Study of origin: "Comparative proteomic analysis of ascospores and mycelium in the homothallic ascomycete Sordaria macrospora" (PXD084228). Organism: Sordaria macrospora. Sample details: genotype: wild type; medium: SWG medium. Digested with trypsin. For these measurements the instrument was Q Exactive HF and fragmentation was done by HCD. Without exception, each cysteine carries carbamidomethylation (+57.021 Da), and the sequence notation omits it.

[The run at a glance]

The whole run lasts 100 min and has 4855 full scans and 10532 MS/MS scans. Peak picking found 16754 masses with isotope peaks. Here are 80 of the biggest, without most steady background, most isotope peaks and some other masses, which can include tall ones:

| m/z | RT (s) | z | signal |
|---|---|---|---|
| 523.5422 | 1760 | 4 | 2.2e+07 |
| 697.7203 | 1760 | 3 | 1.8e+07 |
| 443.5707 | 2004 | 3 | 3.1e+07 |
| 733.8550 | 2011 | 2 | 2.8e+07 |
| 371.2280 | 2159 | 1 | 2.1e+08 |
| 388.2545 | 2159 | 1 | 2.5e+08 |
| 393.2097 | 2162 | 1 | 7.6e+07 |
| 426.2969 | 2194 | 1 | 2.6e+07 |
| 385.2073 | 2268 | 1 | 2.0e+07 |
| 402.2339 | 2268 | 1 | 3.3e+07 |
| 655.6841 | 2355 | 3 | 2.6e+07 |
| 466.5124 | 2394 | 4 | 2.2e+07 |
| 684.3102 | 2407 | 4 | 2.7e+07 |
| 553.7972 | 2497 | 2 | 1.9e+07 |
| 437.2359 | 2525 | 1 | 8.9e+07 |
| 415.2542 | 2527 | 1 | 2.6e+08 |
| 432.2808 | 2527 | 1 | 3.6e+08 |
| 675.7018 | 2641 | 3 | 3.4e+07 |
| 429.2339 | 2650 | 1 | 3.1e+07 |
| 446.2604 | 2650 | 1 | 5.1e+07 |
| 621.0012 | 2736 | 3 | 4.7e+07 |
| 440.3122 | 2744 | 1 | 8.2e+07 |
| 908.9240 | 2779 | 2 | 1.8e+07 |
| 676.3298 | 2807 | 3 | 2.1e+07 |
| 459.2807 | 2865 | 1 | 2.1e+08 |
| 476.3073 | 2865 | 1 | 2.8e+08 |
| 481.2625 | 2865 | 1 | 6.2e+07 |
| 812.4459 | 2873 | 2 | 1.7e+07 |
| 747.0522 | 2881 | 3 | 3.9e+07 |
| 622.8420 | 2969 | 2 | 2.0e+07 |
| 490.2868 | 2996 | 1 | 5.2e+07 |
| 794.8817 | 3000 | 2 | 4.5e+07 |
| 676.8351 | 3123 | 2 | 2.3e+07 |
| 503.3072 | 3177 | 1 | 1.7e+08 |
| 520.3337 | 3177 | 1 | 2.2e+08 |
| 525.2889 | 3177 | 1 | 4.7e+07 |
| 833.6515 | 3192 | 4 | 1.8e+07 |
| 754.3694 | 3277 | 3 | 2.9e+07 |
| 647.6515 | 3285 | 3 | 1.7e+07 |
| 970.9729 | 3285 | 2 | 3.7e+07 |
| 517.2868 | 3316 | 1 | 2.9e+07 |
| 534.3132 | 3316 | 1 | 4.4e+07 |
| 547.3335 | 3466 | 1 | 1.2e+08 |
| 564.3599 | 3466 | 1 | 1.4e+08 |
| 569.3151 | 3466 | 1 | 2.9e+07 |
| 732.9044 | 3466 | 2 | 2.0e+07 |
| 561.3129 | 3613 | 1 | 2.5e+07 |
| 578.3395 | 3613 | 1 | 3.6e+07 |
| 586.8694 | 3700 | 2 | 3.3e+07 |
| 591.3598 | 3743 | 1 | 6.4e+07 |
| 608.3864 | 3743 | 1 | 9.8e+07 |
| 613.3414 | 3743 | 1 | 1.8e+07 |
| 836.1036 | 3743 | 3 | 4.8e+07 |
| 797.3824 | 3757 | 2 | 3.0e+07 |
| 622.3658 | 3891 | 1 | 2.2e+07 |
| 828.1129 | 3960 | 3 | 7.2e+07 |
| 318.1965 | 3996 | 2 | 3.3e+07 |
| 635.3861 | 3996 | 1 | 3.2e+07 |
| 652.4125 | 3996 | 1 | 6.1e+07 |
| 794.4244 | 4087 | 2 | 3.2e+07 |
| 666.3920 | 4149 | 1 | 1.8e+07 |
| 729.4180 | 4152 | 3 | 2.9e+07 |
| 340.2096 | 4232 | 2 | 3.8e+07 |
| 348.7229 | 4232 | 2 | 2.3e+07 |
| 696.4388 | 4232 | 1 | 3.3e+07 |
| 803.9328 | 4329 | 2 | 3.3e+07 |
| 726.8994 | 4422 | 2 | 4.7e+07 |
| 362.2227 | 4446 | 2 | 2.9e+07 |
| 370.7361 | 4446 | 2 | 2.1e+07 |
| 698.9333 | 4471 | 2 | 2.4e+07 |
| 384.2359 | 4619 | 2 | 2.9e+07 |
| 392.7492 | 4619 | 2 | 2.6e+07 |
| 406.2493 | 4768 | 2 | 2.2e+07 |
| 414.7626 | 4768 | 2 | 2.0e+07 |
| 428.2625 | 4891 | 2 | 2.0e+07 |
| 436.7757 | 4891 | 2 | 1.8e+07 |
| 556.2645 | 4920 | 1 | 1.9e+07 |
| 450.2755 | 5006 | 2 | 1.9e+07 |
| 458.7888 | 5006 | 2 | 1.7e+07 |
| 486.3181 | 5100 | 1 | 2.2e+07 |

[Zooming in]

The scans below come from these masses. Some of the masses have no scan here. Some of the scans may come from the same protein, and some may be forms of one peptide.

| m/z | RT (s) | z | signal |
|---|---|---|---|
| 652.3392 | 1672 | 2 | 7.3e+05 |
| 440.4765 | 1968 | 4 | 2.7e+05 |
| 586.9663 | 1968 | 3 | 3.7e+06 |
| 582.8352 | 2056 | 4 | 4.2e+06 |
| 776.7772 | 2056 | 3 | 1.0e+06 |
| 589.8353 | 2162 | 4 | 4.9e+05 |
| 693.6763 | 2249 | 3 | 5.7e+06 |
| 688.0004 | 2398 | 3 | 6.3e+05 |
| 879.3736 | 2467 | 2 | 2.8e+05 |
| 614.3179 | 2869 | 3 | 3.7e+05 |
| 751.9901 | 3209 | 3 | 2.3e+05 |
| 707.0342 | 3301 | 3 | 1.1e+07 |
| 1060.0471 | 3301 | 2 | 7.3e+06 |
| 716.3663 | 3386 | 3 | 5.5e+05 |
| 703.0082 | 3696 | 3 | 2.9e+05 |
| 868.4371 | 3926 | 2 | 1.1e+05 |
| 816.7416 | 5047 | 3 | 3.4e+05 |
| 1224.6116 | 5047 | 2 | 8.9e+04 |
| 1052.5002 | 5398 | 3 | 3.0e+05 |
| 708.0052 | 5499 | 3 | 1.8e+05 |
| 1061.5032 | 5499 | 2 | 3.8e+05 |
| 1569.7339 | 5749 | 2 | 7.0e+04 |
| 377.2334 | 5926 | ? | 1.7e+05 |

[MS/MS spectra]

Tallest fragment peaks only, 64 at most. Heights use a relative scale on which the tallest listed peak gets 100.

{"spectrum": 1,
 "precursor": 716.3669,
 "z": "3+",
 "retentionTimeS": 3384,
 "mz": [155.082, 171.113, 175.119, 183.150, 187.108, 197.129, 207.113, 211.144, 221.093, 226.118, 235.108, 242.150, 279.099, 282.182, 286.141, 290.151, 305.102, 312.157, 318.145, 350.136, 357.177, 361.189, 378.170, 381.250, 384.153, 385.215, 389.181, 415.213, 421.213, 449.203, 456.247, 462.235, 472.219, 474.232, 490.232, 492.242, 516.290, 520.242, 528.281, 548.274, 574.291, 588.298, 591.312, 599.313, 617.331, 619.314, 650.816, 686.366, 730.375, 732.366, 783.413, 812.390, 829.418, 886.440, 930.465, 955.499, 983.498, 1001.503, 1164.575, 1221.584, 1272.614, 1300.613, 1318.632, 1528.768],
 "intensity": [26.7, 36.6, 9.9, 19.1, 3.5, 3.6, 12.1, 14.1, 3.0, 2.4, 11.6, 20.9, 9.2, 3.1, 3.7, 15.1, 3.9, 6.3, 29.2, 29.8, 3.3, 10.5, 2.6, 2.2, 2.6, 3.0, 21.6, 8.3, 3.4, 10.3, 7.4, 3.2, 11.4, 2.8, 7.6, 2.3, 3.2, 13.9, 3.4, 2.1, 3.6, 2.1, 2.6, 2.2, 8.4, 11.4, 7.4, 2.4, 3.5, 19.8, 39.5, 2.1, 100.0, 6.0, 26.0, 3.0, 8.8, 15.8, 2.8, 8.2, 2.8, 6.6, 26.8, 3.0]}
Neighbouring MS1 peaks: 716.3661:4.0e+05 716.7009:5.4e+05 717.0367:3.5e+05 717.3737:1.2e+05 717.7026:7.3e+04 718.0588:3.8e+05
Sequence: AVAYDVPIPGYATPS[Formyl]TNNLR
Assignment confidence: 0.85
Ions assigned:
* 175.12 = y1
* 516.29 = y4
* 732.37 = y6
* 829.42 = y7
* 415.21 = y7^2
* 930.47 = y8
* 1001.50 = y9
* 1164.58 = y10
* 1221.58 = y11
* 1318.63 = y12
* 1528.77 = y14
* 171.11 = b2
* 242.15 = b3
* 520.24 = b5
* 619.31 = b6
* 812.39 = y7-NH3
* 983.50 = y9-H2O
* 650.82 = y12-H2O^2
* 591.31 = a6
* 155.08 = int PG
* 183.15 = int PI-CO
* 197.13 = int VP
* 207.11 = int AY-CO
* 211.14 = int PI
* 221.09 = int GY
* 235.11 = int AY
* 279.10 = int YD
* 312.16 = int DVP
* 318.15 = int PGY
* 350.14 = int AYD
* 378.17 = int YDV
* 389.18 = int PGYA
* 449.20 = int VAYD
* 490.23 = int PGYAT
* 528.28 = int PIPGY

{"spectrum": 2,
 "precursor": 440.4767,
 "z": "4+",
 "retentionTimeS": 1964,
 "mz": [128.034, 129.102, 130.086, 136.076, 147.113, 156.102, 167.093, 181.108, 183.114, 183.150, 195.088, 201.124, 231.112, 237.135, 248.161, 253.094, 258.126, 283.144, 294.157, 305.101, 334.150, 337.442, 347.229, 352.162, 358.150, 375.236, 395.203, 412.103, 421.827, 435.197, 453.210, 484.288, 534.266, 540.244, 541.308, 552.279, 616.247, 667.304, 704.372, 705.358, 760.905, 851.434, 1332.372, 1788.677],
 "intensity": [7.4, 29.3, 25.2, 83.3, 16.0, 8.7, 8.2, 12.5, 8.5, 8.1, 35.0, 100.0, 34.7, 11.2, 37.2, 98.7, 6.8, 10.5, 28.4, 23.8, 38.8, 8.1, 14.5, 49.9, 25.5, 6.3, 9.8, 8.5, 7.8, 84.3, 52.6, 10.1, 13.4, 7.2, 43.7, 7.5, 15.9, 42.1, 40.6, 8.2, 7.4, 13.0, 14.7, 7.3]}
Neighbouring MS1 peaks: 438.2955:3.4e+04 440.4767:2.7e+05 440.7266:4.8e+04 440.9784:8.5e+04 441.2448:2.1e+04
Sequence: HDVTVDIQFYGHVTK
Assignment confidence: 0.99
Ions assigned:
* 147.11 = y1
* 248.16 = y2
* 347.23 = y3
* 484.29 = y4
* 541.31 = y5
* 181.11 = y5^3
* 704.37 = y6
* 851.43 = y7
* 253.09 = b2
* 352.16 = b3
* 453.21 = b4
* 552.28 = b5
* 667.30 = b6
* 129.10 = y1-H2O
* 130.09 = y1-NH3
* 435.20 = b4-H2O
* 534.27 = b5-H2O
* 167.09 = int GH-CO
* 183.11 = int VT-H2O
* 195.09 = int GH
* 201.12 = int VT
* 237.14 = int HV
* 294.16 = int GHV
* 358.15 = int YGH
* 395.20 = int GHVT
* 136.08 = Y immonium

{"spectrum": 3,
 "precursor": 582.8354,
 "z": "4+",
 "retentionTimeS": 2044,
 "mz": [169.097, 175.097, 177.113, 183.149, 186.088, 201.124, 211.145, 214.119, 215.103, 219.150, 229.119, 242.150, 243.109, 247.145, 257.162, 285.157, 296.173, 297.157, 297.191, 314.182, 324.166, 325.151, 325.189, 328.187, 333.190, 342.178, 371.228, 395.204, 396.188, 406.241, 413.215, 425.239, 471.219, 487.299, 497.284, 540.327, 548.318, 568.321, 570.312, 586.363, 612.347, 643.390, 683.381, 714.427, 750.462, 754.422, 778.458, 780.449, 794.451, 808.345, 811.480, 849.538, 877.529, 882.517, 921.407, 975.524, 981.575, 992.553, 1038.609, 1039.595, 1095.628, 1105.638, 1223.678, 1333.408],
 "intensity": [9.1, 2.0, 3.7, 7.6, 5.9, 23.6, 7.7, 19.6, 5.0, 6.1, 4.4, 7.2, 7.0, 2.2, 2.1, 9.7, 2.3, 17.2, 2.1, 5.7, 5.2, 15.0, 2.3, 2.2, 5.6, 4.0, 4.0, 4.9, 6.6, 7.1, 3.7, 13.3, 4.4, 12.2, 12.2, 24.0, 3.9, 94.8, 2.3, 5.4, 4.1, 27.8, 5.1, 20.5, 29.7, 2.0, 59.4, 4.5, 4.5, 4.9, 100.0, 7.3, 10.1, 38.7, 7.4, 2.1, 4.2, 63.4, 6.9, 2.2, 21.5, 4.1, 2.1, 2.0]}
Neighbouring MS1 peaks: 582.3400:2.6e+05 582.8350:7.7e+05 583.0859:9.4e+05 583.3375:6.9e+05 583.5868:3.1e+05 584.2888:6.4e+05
Sequence: RPSVGAPLVDIQGGVAPAGVSRPK
Assignment confidence: 0.99
Ions assigned:
* 487.30 = y4
* 586.36 = y5
* 643.39 = y6
* 714.43 = y7
* 811.48 = y8
* 406.24 = y8^2
* 882.52 = y9
* 1038.61 = y11
* 1095.63 = y12
* 548.32 = y12^2
* 1223.68 = y13
* 612.35 = y13^2
* 497.28 = b5
* 568.32 = b6
* 333.19 = b7^2
* 778.46 = b8
* 877.53 = b9
* 992.55 = b10
* 1105.64 = b11
* 794.45 = y8-NH3
* 324.17 = b3-NH3
* 975.52 = b10-NH3
* 540.33 = a6
* 750.46 = a8
* 169.10 = int AP
* 183.15 = int PL-CO
* 186.09 = int QG
* 201.12 = int DI-CO
* 211.15 = int PL
* 214.12 = int GGV
* 215.10 = int VD
* 229.12 = int DI
* 242.15 = int IQ
* 243.11 = int QGG
* 285.16 = int GGVA
* 297.16 = int APAG
* 325.19 = int VGAP
* 328.19 = int LVD
* 342.18 = int QGGV
* 425.24 = int PLVD

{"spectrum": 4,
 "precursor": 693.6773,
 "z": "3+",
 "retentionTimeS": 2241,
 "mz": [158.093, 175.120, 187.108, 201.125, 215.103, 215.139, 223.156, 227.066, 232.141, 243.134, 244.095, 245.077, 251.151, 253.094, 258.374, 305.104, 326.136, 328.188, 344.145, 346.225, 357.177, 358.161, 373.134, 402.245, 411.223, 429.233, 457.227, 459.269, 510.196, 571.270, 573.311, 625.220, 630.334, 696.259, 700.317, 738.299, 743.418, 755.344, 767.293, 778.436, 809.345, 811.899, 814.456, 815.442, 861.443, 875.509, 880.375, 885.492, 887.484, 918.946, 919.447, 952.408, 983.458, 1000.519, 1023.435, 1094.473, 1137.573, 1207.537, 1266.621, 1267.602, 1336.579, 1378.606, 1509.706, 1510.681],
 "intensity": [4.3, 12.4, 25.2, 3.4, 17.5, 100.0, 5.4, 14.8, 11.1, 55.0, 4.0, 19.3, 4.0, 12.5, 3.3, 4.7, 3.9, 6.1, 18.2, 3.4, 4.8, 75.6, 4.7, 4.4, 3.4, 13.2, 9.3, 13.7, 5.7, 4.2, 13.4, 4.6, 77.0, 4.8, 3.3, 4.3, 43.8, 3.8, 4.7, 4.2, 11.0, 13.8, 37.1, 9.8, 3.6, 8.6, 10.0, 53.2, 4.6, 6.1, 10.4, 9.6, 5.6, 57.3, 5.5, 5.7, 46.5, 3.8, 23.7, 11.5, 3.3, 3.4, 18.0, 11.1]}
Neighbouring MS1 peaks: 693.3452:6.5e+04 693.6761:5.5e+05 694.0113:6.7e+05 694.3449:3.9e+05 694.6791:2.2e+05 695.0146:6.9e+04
Sequence: IEDVIDQEHDAALGNGGLGR
Assignment confidence: 0.99
Ions assigned:
* 175.12 = y1
* 232.14 = y2
* 402.25 = y4
* 459.27 = y5
* 573.31 = y6
* 630.33 = y7
* 743.42 = y8
* 814.46 = y9
* 885.49 = y10
* 1000.52 = y11
* 1137.57 = y12
* 1266.62 = y13
* 1509.71 = y15
* 811.90 = y16^2
* 918.95 = y18^2
* 243.13 = b2
* 358.16 = b3
* 457.23 = b4
* 158.09 = y1-NH3
* 215.14 = a2
* 429.23 = a4
* 187.11 = int DV-CO
* 215.10 = int DV
* 227.07 = int ED-H2O
* 244.10 = int DQ
* 245.08 = int ED
* 253.09 = int HD
* 326.14 = int EDV-H2O
* 328.19 = int DVI
* 344.15 = int EDV
* 357.18 = int IDQ
* 373.13 = int DQE
* 510.20 = int DQEH
* 919.45 = y18^2 isotope

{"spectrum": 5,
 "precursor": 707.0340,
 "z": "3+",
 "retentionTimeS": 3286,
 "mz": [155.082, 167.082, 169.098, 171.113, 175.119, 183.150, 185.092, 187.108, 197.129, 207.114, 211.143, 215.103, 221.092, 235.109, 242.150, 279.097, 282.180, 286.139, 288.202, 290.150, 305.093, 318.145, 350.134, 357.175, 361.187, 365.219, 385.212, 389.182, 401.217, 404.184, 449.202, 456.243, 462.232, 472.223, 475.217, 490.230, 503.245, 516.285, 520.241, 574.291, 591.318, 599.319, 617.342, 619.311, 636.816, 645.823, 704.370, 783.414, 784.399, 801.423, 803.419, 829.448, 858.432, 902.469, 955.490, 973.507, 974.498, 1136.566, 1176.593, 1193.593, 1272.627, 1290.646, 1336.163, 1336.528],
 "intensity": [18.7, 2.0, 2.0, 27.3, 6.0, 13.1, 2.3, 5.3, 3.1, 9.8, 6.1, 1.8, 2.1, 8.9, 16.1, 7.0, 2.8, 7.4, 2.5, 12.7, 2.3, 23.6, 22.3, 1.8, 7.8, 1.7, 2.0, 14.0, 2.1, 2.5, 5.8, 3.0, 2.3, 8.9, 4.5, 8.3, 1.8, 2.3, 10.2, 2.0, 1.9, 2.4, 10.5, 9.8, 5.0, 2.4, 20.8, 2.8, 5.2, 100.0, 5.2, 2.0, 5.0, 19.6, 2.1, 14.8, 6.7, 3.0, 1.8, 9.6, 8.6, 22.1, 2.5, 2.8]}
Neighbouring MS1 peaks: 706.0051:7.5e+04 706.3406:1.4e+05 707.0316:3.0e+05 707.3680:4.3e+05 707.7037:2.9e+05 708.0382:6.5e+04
Against scan 1, the neutral mass is about 28.00 Da lighter. Shared peaks include scan 1's b2, b3, b5, b6, y1 and y4. Moved by the same mass, divided by the ion's charge: scan 1's y6 to 704.37, y7 to 801.42, y7^2 to 401.22, y8 to 902.47, y9 to 973.51.
Sequence: AVAYDVPIPGYATPSTNNLR
Assignment confidence: 0.99
Ions assigned:
* 175.12 = y1
* 288.20 = y2
* 516.29 = y4
* 617.34 = y5
* 704.37 = y6
* 801.42 = y7
* 401.22 = y7^2
* 902.47 = y8
* 973.51 = y9
* 1136.57 = y10
* 1193.59 = y11
* 1290.65 = y12
* 645.82 = y12^2
* 171.11 = b2
* 242.15 = b3
* 520.24 = b5
* 619.31 = b6
* 829.45 = b8
* 783.41 = y7-H2O
* 784.40 = y7-NH3
* 955.49 = y9-H2O
* 1272.63 = y12-H2O
* 636.82 = y12-H2O^2
* 591.32 = a6
* 155.08 = int PG
* 167.08 = int PS-H2O
* 183.15 = int PI-CO
* 185.09 = int PS
* 187.11 = int DV-CO
* 197.13 = int VP
* 207.11 = int AY-CO
* 211.14 = int PI
* 215.10 = int DV
* 221.09 = int GY
* 235.11 = int AY
* 279.10 = int YD
* 286.14 = int TPS
* 318.15 = int PGY
* 350.13 = int AYD
* 357.18 = int ATPS
* 365.22 = int PIPG
* 389.18 = int PGYA
* 449.20 = int VAYD
* 475.22 = int YDVP
* 490.23 = int PGYAT
* 599.32 = int PIPGYA

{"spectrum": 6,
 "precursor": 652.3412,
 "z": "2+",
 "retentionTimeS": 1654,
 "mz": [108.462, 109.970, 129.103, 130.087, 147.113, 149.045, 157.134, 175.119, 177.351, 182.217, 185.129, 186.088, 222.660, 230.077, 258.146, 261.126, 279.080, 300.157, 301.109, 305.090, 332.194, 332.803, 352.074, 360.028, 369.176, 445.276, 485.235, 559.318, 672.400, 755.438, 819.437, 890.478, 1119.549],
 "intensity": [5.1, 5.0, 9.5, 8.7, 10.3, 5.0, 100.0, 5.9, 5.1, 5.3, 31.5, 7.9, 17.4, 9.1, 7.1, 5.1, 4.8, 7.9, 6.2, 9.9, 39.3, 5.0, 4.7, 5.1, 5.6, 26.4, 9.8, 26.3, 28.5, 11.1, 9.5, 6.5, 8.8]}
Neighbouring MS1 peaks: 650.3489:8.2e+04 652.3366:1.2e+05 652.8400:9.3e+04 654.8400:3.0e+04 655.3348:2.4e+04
Sequence: ALDNAM[Oxidation]LNIGQK
Assignment confidence: 0.99
Ions assigned:
* 147.11 = y1
* 332.19 = y3
* 445.28 = y4
* 559.32 = y5
* 672.40 = y6
* 819.44 = y7
* 890.48 = y8
* 1119.55 = y10
* 185.13 = b2
* 300.16 = b3
* 485.24 = b5
* 129.10 = y1-H2O
* 130.09 = y1-NH3
* 258.15 = y2-NH3
* 755.44 = y7-CH4SO
* 157.13 = a2
* 186.09 = int NA
* 230.08 = int DN
* 261.13 = int M[Oxidation]L

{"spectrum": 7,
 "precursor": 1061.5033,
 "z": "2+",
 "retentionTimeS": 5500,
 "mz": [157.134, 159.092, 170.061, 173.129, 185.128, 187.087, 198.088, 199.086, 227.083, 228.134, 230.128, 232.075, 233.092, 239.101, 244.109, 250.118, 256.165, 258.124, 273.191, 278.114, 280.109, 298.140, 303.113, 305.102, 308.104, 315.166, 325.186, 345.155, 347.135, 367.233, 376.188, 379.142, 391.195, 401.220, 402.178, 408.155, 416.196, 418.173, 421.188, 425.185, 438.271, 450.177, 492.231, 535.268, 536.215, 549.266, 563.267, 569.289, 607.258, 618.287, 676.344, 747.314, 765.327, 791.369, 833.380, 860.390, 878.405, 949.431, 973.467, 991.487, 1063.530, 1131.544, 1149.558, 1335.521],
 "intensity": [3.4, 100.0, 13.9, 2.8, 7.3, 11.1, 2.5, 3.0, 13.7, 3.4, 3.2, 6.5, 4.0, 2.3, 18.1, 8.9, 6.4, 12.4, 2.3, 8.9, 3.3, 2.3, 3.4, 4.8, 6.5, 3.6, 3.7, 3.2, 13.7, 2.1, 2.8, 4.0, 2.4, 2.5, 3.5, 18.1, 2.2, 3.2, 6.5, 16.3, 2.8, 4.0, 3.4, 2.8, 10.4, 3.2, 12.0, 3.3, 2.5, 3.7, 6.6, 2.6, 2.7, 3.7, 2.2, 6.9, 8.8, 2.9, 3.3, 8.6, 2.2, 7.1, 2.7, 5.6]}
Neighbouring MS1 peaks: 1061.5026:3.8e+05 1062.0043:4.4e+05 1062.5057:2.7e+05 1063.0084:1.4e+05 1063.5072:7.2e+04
Sequence: LAACFLDSLASLNYSAWGY
Assignment confidence: 0.99
Ions assigned:
* 239.10 = y2
* 425.19 = y3
* 185.13 = b2
* 256.17 = b3
* 416.20 = b4
* 563.27 = b5
* 676.34 = b6
* 791.37 = b7
* 878.41 = b8
* 991.49 = b9
* 1149.56 = b11
* 860.39 = b8-H2O
* 973.47 = b9-H2O
* 1131.54 = b11-H2O
* 157.13 = a2
* 535.27 = a5
* 228.13 = int LN
* 230.13 = int AW-CO
* 232.08 = int AC
* 244.11 = int WG
* 250.12 = int NY-CO
* 258.12 = int AW
* 278.11 = int NY
* 280.11 = int CF-CO
* 303.11 = int AAC
* 308.10 = int CF
* 315.17 = int SLN
* 345.16 = int SAW
* 376.19 = int FLD
* 379.14 = int ACF
* 391.20 = int LNY
* 402.18 = int SAWG
* 421.19 = int CFL
* 450.18 = int AACF
* 536.22 = int CFLD
* 159.09 = W immonium

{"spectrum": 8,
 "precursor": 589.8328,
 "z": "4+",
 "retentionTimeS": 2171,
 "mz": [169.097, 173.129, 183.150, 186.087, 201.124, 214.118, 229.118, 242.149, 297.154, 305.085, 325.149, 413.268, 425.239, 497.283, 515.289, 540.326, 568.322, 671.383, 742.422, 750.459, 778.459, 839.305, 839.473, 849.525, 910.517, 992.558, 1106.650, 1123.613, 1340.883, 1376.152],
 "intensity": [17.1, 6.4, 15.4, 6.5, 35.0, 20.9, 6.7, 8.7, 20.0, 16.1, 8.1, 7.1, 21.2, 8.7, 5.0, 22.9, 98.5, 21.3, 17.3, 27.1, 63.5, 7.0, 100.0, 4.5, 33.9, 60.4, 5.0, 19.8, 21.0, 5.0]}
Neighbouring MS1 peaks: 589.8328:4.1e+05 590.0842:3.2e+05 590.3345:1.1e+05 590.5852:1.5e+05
Sequence: RPSVGAPLVDIQGGVAPAGVS[Formyl]RPK
Assignment confidence: 0.35
Ions assigned:
* 515.29 = y4
* 671.38 = y6
* 742.42 = y7
* 839.47 = y8
* 910.52 = y9
* 1123.61 = y12
* 497.28 = b5
* 568.32 = b6
* 778.46 = b8
* 992.56 = b10
* 540.33 = a6
* 750.46 = a8
* 169.10 = int AP
* 186.09 = int QG
* 201.12 = int DI-CO
* 214.12 = int GGV
* 229.12 = int DI
* 242.15 = int IQ
* 297.15 = int APAG
* 425.24 = int PLVD

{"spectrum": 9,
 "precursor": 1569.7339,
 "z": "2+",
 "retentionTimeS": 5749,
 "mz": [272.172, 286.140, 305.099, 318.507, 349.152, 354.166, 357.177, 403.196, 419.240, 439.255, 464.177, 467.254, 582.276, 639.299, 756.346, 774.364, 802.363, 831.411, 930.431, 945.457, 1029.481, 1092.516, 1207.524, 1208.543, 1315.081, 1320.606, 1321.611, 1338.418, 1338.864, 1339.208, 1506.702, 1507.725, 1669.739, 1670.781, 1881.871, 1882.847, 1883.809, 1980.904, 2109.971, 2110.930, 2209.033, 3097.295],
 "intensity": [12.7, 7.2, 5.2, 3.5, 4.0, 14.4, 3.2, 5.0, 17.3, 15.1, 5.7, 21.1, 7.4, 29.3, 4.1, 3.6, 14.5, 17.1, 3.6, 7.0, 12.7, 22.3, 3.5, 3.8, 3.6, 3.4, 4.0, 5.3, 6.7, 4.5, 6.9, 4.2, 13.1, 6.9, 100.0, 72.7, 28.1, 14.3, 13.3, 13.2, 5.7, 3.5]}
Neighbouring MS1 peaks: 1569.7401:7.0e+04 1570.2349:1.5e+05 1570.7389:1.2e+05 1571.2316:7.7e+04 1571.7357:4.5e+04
Sequence: [Gln->pyro-Glu]-QEIIDGYQVEVPDYWLDFNPWEFPR
Assignment confidence: 0.99
Ions assigned:
* 272.17 = y2
* 419.24 = y3
* 831.41 = y6
* 945.46 = y7
* 1092.52 = y8
* 1506.70 = y11
* 1881.87 = y14
* 1980.90 = y15
* 2109.97 = y16
* 2209.03 = y17
* 354.17 = b3
* 467.25 = b4
* 582.28 = b5
* 639.30 = b6
* 802.36 = b7
* 930.43 = b8
* 1029.48 = b9
* 439.26 = a4
* 774.36 = a7
* 286.14 = int IDG
* 349.15 = int GYQ
* 357.18 = int QVE
* 464.18 = int DGYQ

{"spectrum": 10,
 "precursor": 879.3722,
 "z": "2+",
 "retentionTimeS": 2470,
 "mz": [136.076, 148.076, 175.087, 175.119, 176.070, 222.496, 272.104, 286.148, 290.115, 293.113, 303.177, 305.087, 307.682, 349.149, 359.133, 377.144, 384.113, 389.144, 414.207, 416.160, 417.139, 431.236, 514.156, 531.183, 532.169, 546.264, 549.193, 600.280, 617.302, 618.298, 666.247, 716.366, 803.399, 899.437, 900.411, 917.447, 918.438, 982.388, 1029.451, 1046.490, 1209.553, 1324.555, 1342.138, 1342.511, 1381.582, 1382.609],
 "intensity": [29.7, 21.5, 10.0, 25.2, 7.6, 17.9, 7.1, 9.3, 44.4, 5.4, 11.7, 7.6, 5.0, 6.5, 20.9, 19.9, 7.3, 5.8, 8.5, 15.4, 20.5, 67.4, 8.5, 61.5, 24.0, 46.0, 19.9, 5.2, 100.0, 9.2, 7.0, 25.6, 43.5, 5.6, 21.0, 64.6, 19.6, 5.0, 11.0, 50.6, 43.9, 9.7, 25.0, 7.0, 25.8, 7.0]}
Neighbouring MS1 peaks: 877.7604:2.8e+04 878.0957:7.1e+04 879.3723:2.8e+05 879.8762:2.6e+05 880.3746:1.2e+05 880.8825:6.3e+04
Sequence: [Formyl]-FNSGDYENSVADQQR
Assignment confidence: 0.85
Ions assigned:
* 175.12 = y1
* 303.18 = y2
* 431.24 = y3
* 546.26 = y4
* 617.30 = y5
* 716.37 = y6
* 803.40 = y7
* 917.45 = y8
* 1046.49 = y9
* 1209.55 = y10
* 1324.56 = y11
* 1381.58 = y12
* 176.07 = b1
* 290.12 = b2
* 377.14 = b3
* 549.19 = b5
* 286.15 = y2-NH3
* 414.21 = y3-NH3
* 600.28 = y5-NH3
* 899.44 = y8-H2O
* 900.41 = y8-NH3
* 1029.45 = y9-NH3
* 272.10 = b2-H2O
* 359.13 = b3-H2O
* 416.16 = b4-H2O
* 417.14 = b4-NH3
* 531.18 = b5-H2O
* 532.17 = b5-NH3
* 148.08 = a1
* 349.15 = a3
* 293.11 = int YE
* 136.08 = Y immonium

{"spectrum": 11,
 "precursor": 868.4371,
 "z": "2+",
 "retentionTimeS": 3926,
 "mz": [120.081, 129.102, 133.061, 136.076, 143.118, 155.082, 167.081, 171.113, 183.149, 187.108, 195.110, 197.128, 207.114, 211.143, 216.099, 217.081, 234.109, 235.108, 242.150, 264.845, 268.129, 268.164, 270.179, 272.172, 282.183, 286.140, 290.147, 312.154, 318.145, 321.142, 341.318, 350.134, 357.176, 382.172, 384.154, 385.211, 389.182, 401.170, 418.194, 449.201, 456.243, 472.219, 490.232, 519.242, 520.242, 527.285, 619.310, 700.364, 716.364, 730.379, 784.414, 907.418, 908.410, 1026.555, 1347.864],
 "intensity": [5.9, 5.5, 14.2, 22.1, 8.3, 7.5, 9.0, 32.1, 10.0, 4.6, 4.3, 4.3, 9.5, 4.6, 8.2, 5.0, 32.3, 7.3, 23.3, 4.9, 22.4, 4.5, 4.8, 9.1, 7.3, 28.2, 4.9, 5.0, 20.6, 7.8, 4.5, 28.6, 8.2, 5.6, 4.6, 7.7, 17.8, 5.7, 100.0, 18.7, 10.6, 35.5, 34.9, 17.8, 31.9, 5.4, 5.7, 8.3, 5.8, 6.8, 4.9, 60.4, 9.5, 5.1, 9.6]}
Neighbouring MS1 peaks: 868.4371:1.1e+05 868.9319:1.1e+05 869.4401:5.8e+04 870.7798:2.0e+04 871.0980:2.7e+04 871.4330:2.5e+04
Compared with scan 5, the neutral mass is about 383.22 Da lighter. Recurring here: that scan's b2, b3, b5 and b6. Moved by the same mass: scan 5's y4 to 133.06 (y1 here), y6 to 321.14 (y3 here), y7 to 418.19 (y4 here), y8 to 519.24 (y5 here), y12 to 907.42 (y9 here).
Sequence: AVAYDVPIPGYATPSTN
Assignment confidence: 0.99
Ions assigned:
* 133.06 = y1
* 234.11 = y2
* 321.14 = y3
* 418.19 = y4
* 519.24 = y5
* 907.42 = y9
* 171.11 = b2
* 242.15 = b3
* 520.24 = b5
* 619.31 = b6
* 716.36 = b7
* 216.10 = y2-H2O
* 217.08 = y2-NH3
* 401.17 = y4-NH3
* 143.12 = a2
* 155.08 = int PG
* 183.15 = int PI-CO
* 197.13 = int VP
* 207.11 = int AY-CO
* 211.14 = int PI
* 235.11 = int AY
* 268.13 = int TPS-H2O
* 268.16 = int IPG
* 286.14 = int TPS
* 312.15 = int DVP
* 318.15 = int PGY
* 350.13 = int AYD
* 357.18 = int ATPS
* 389.18 = int PGYA
* 449.20 = int VAYD
* 490.23 = int PGYAT
* 136.08 = Y immonium

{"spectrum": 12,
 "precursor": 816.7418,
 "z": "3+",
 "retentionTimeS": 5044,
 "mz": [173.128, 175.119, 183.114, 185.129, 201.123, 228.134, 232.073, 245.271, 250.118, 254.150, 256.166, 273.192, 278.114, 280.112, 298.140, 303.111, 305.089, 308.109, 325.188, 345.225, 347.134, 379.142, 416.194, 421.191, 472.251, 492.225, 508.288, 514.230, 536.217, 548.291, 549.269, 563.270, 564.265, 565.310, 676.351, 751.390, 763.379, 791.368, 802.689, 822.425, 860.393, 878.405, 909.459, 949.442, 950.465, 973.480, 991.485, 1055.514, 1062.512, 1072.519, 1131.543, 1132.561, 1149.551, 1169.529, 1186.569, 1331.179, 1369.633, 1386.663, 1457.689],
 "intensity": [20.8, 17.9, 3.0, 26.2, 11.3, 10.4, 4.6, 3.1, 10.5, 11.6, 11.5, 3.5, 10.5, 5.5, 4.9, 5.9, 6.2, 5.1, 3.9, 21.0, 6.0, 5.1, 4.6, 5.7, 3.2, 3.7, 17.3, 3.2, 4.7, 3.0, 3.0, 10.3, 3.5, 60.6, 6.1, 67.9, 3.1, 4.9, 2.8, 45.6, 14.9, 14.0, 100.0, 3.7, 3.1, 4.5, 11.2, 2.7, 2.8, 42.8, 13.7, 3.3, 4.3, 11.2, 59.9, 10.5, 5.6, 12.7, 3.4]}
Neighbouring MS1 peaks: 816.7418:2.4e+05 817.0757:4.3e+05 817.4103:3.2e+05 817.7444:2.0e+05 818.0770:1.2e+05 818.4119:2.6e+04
Relative to scan 7, the neutral mass is about 326.21 Da heavier. Recurring here: that scan's b3, b4, b5, b6, b7, b8, b9 and b11. Moved by the same mass: that scan's y2 to 565.31 (y5 here), y3 to 751.39 (y6 here).
Sequence: LAACFLDSLASLNYSAWGYGLR
Assignment confidence: 0.99
Ions assigned:
* 175.12 = y1
* 345.23 = y3
* 508.29 = y4
* 565.31 = y5
* 751.39 = y6
* 822.43 = y7
* 909.46 = y8
* 1072.52 = y9
* 1186.57 = y10
* 1386.66 = y12
* 1132.56 = y20^2
* 185.13 = b2
* 256.17 = b3
* 416.19 = b4
* 563.27 = b5
* 676.35 = b6
* 791.37 = b7
* 878.41 = b8
* 991.49 = b9
* 1062.51 = b10
* 1149.55 = b11
* 548.29 = y5-NH3
* 1055.51 = y9-NH3
* 1169.53 = y10-NH3
* 1369.63 = y12-NH3
* 860.39 = b8-H2O
* 973.48 = b9-H2O
* 1131.54 = b11-H2O
* 763.38 = a7
* 173.13 = int SL-CO
* 183.11 = int SL-H2O
* 201.12 = int SL
* 228.13 = int LN
* 232.07 = int AC
* 250.12 = int NY-CO
* 278.11 = int NY
* 280.11 = int CF-CO
* 303.11 = int AAC
* 308.11 = int CF
* 379.14 = int ACF
* 421.19 = int CFL
* 492.23 = int ACFL
* 536.22 = int CFLD

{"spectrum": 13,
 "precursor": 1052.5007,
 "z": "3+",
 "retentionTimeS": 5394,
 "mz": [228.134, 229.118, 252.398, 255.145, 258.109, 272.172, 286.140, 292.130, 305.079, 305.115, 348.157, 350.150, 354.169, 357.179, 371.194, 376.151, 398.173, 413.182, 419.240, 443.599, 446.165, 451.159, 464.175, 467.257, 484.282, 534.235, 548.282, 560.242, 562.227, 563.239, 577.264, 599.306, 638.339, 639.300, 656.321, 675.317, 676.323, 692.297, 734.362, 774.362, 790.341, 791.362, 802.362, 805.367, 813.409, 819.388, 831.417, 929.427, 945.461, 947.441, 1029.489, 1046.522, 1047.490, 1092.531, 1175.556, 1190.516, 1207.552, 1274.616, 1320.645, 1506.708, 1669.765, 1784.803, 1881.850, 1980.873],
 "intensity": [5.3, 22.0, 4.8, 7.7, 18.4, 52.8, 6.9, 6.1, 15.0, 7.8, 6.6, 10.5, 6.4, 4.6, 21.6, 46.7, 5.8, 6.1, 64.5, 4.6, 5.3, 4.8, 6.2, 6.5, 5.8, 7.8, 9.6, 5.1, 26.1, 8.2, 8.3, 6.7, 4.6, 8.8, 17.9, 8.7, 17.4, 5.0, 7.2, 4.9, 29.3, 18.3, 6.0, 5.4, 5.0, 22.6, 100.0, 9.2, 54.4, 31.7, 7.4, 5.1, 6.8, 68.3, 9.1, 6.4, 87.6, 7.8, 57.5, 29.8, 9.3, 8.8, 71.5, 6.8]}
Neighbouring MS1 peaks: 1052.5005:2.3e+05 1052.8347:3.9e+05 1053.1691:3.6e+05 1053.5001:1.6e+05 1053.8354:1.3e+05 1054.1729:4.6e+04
Against scan 9, this peptide measures about 17.03 Da heavier. Shared peaks include scan 9's y2, y3, y6, y7, y8, y11 and y14. Shifted by that mass: scan 9's b3 to 371.19, b4 to 484.28, b5 to 599.31, b6 to 656.32, b7 to 819.39.
Sequence: QEIIDGYQVEVPDYWLDFNPWEFPR
Assignment confidence: 0.99
Ions assigned:
* 272.17 = y2
* 419.24 = y3
* 548.28 = y4
* 734.36 = y5
* 831.42 = y6
* 945.46 = y7
* 1092.53 = y8
* 1207.55 = y9
* 1320.65 = y10
* 1506.71 = y11
* 1669.77 = y12
* 1784.80 = y13
* 1881.85 = y14
* 258.11 = b2
* 371.19 = b3
* 484.28 = b4
* 599.31 = b5
* 656.32 = b6
* 819.39 = b7
* 947.44 = b8
* 1046.52 = b9
* 1175.56 = b10
* 1274.62 = b11
* 255.15 = y2-NH3
* 813.41 = y6-H2O
* 1190.52 = y9-NH3
* 354.17 = b3-NH3
* 467.26 = b4-NH3
* 639.30 = b6-NH3
* 802.36 = b7-NH3
* 929.43 = b8-H2O
* 1029.49 = b9-NH3
* 228.13 = int QV
* 229.12 = int ID
* 286.14 = int IDG
* 292.13 = int YQ
* 350.15 = int YW
* 357.18 = int QVE
* 376.15 = int PDY
* 413.18 = int PWE
* 464.18 = int DGYQ
* 562.23 = int PDYW
* 675.32 = int PDYWL
* 790.34 = int PDYWLD

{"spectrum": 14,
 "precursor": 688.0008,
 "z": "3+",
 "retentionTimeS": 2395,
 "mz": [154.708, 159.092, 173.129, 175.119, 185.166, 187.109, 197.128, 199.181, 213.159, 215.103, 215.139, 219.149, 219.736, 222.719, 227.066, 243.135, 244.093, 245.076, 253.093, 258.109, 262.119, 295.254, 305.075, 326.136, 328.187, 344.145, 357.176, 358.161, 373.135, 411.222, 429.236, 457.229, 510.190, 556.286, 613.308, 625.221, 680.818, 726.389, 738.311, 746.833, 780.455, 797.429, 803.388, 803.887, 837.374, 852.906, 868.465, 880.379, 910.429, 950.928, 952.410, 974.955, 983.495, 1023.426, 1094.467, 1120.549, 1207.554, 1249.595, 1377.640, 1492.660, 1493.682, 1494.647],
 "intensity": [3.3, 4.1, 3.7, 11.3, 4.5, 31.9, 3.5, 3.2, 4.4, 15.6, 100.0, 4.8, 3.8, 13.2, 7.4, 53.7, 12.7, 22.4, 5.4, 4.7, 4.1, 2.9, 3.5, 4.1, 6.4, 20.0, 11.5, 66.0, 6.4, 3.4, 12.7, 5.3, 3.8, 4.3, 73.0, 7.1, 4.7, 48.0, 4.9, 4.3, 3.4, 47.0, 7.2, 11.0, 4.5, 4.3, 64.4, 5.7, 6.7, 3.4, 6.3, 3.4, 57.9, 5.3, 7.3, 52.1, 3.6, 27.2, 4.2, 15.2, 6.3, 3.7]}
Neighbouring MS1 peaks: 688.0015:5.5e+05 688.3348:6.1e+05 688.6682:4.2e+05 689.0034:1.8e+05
Compared with scan 4, the neutral mass is about 17.03 Da lighter. Shared peaks include scan 4's b2, b3, b4 and y1. Shifted by that mass: that scan's y6 to 556.29, y7 to 613.31, y8 to 726.39, y9 to 797.43, y10 to 868.47.
Sequence: IEDVIDQEHDAALGN[Ammonia-loss]GGLGR
Assignment confidence: 0.70
Ions assigned:
* 175.12 = y1
* 556.29 = y6
* 613.31 = y7
* 726.39 = y8
* 797.43 = y9
* 868.47 = y10
* 983.50 = y11
* 1120.55 = y12
* 1249.60 = y13
* 1377.64 = y14
* 1492.66 = y15
* 746.83 = y15^2
* 803.39 = y16^2
* 910.43 = y18^2
* 974.96 = y19^2
* 243.14 = b2
* 358.16 = b3
* 457.23 = b4
* 680.82 = y14-NH3^2
* 215.14 = a2
* 429.24 = a4
* 185.17 = int VI-CO
* 187.11 = int DV-CO
* 213.16 = int VI
* 215.10 = int DV
* 227.07 = int ED-H2O
* 244.09 = int DQ
* 245.08 = int ED
* 253.09 = int HD
* 258.11 = int QE
* 326.14 = int EDV-H2O
* 328.19 = int DVI
* 344.15 = int EDV
* 357.18 = int IDQ
* 373.14 = int DQE
* 803.89 = y16^2 isotope

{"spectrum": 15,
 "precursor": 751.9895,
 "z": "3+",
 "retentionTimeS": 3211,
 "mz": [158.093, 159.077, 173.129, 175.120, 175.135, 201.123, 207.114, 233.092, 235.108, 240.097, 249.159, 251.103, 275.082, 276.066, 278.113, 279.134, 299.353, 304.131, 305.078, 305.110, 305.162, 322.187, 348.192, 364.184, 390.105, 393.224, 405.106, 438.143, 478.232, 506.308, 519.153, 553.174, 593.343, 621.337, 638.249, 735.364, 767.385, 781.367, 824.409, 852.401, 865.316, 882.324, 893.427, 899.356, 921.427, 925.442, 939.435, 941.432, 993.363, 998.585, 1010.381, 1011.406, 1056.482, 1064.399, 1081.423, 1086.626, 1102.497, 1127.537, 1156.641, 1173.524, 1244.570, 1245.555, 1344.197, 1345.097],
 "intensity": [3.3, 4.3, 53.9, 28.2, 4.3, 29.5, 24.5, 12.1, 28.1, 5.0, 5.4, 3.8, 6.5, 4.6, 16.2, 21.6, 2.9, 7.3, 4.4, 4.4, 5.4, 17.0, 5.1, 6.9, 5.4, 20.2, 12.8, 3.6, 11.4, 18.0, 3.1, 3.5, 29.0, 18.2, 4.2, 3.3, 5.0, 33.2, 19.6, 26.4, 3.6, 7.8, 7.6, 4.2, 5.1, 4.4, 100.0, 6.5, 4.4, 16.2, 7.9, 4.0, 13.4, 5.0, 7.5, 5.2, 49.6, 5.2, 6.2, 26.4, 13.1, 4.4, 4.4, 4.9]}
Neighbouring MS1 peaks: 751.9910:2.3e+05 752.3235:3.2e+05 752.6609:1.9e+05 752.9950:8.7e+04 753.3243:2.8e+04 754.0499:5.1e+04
Sequence: SLYNCDEQAAYSACS[Formyl]LAFR
Assignment confidence: 0.90
Ions assigned:
* 175.12 = y1
* 322.19 = y2
* 393.22 = y3
* 506.31 = y4
* 621.34 = y5
* 781.37 = y6
* 852.40 = y7
* 939.44 = y8
* 1102.50 = y9
* 1173.52 = y10
* 1244.57 = y11
* 201.12 = b2
* 364.18 = b3
* 478.23 = b4
* 882.32 = b7
* 1010.38 = b8
* 1081.42 = b9
* 158.09 = y1-NH3
* 305.16 = y2-NH3
* 921.43 = y8-H2O
* 993.36 = b8-NH3
* 1064.40 = b9-NH3
* 173.13 = a2
* 159.08 = int SA
* 207.11 = int AY-CO
* 233.09 = int YS-H2O
* 235.11 = int AY
* 251.10 = int YS
* 275.08 = int NC
* 276.07 = int CD
* 278.11 = int YN
* 390.11 = int NCD
* 405.11 = int CDE
* 438.14 = int YNC
* 519.15 = int NCDE
* 553.17 = int YNCD

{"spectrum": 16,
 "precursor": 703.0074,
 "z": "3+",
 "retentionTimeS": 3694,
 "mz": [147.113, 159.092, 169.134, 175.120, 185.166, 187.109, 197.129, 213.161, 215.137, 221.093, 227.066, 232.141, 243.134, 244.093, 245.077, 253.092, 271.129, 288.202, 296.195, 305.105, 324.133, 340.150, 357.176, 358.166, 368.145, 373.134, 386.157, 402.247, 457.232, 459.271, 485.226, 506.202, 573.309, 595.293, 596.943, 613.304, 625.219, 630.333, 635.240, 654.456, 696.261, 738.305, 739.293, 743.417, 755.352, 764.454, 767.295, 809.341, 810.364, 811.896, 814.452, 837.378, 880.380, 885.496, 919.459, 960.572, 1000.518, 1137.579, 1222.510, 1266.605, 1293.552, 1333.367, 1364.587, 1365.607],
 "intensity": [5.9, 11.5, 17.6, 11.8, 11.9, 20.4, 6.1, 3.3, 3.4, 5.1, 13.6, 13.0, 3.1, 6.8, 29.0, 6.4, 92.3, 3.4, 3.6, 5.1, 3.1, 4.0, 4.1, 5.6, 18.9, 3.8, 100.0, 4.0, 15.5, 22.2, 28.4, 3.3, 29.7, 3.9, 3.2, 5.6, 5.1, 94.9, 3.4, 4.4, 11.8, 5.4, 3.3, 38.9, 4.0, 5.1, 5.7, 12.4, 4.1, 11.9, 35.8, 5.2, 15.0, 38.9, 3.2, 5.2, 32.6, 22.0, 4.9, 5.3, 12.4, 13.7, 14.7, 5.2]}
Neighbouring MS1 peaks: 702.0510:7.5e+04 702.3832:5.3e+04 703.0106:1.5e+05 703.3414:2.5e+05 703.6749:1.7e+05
Against scan 4, the neutral mass is about 27.99 Da heavier. Shared peaks include that scan's y7, y8, y9, y10, y11, y12, y13 and y16^2. Shifted by that mass: that scan's b2 to 271.13, b3 to 386.16, b4 to 485.23.
Sequence: [Formyl]-IEDVIDQEHDAALGNGGLGR
Assignment confidence: 0.80
Ions assigned:
* 175.12 = y1
* 232.14 = y2
* 402.25 = y4
* 459.27 = y5
* 573.31 = y6
* 630.33 = y7
* 743.42 = y8
* 814.45 = y9
* 885.50 = y10
* 1000.52 = y11
* 1137.58 = y12
* 1266.61 = y13
* 755.35 = y15^2
* 811.90 = y16^2
* 271.13 = b2
* 386.16 = b3
* 485.23 = b4
* 1222.51 = b10
* 1293.55 = b11
* 1364.59 = b12
* 613.30 = y7-NH3
* 368.15 = b3-H2O
* 243.13 = a2
* 358.17 = a3
* 457.23 = a4
* 185.17 = int VI-CO
* 213.16 = int VI
* 227.07 = int ED-H2O
* 244.09 = int DQ
* 245.08 = int ED
* 253.09 = int HD
* 324.13 = int HDA
* 357.18 = int IDQ
* 373.13 = int DQE

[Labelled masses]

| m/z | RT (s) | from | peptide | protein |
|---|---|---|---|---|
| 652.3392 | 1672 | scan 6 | ALDNAM[Oxidation]LNIGQK | Alpha-1,4 glucan phosphorylase (A0A8S8ZGG3) |
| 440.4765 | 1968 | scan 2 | HDVTVDIQFYGHVTK | Alpha-1,4 glucan phosphorylase (A0A8S8ZGG3) |
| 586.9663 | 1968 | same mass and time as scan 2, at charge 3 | HDVTVDIQFYGHVTK | Alpha-1,4 glucan phosphorylase (A0A8S8ZGG3) |
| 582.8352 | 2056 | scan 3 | RPSVGAPLVDIQGGVAPAGVSRPK | Alpha-1,4 glucan phosphorylase (A0A8S8ZGG3) |
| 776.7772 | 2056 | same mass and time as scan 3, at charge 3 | RPSVGAPLVDIQGGVAPAGVSRPK | Alpha-1,4 glucan phosphorylase (A0A8S8ZGG3) |
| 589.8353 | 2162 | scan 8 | RPSVGAPLVDIQGGVAPAGVS[Formyl]RPK (only a guess) | Alpha-1,4 glucan phosphorylase (A0A8S8ZGG3), if the peptide is right |
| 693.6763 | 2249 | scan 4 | IEDVIDQEHDAALGNGGLGR | Alpha-1,4 glucan phosphorylase (A0A8S8ZGG3) |
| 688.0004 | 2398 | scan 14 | IEDVIDQEHDAALGN[Ammonia-loss]GGLGR (uncertain) | Alpha-1,4 glucan phosphorylase (A0A8S8ZGG3), if the peptide is right |
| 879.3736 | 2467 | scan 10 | [Formyl]-FNSGDYENSVADQQR | Alpha-1,4 glucan phosphorylase (A0A8S8ZGG3) |
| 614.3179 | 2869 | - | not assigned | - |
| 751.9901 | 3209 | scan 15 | SLYNCDEQAAYSACS[Formyl]LAFR | Alpha-1,4 glucan phosphorylase (A0A8S8ZGG3) |
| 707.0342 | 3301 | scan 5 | AVAYDVPIPGYATPSTNNLR | Alpha-1,4 glucan phosphorylase (A0A8S8ZGG3) |
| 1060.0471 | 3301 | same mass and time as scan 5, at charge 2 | AVAYDVPIPGYATPSTNNLR | Alpha-1,4 glucan phosphorylase (A0A8S8ZGG3) |
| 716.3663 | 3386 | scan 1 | AVAYDVPIPGYATPS[Formyl]TNNLR | Alpha-1,4 glucan phosphorylase (A0A8S8ZGG3) |
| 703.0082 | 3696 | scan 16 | [Formyl]-IEDVIDQEHDAALGNGGLGR (uncertain) | Alpha-1,4 glucan phosphorylase (A0A8S8ZGG3), if the peptide is right |
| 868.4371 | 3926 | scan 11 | AVAYDVPIPGYATPSTN | Alpha-1,4 glucan phosphorylase (A0A8S8ZGG3) |
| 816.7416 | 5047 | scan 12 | LAACFLDSLASLNYSAWGYGLR | Alpha-1,4 glucan phosphorylase (A0A8S8ZGG3) |
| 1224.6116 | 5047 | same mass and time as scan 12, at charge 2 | LAACFLDSLASLNYSAWGYGLR | Alpha-1,4 glucan phosphorylase (A0A8S8ZGG3) |
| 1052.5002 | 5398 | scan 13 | QEIIDGYQVEVPDYWLDFNPWEFPR | Alpha-1,4 glucan phosphorylase (A0A8S8ZGG3) |
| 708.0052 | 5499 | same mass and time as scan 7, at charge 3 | LAACFLDSLASLNYSAWGY | Alpha-1,4 glucan phosphorylase (A0A8S8ZGG3) |
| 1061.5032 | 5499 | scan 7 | LAACFLDSLASLNYSAWGY | Alpha-1,4 glucan phosphorylase (A0A8S8ZGG3) |
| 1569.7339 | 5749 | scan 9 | [Gln->pyro-Glu]-QEIIDGYQVEVPDYWLDFNPWEFPR | Alpha-1,4 glucan phosphorylase (A0A8S8ZGG3) |
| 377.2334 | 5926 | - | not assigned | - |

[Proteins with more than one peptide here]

- Scans 1, 2, 3, 4, 5, 6, 7, 9, 10, 11, 12, 13 and 15: 11 peptides of Alpha-1,4 glucan phosphorylase (SMACR_09126, A0A8S8ZGG3). These scans cover residues 15-38, 95-113, 147-158, 172-213, 221-260, 280-299 and 315-329 of its 887 residues. Scans 8, 14 and 16 may belong here too.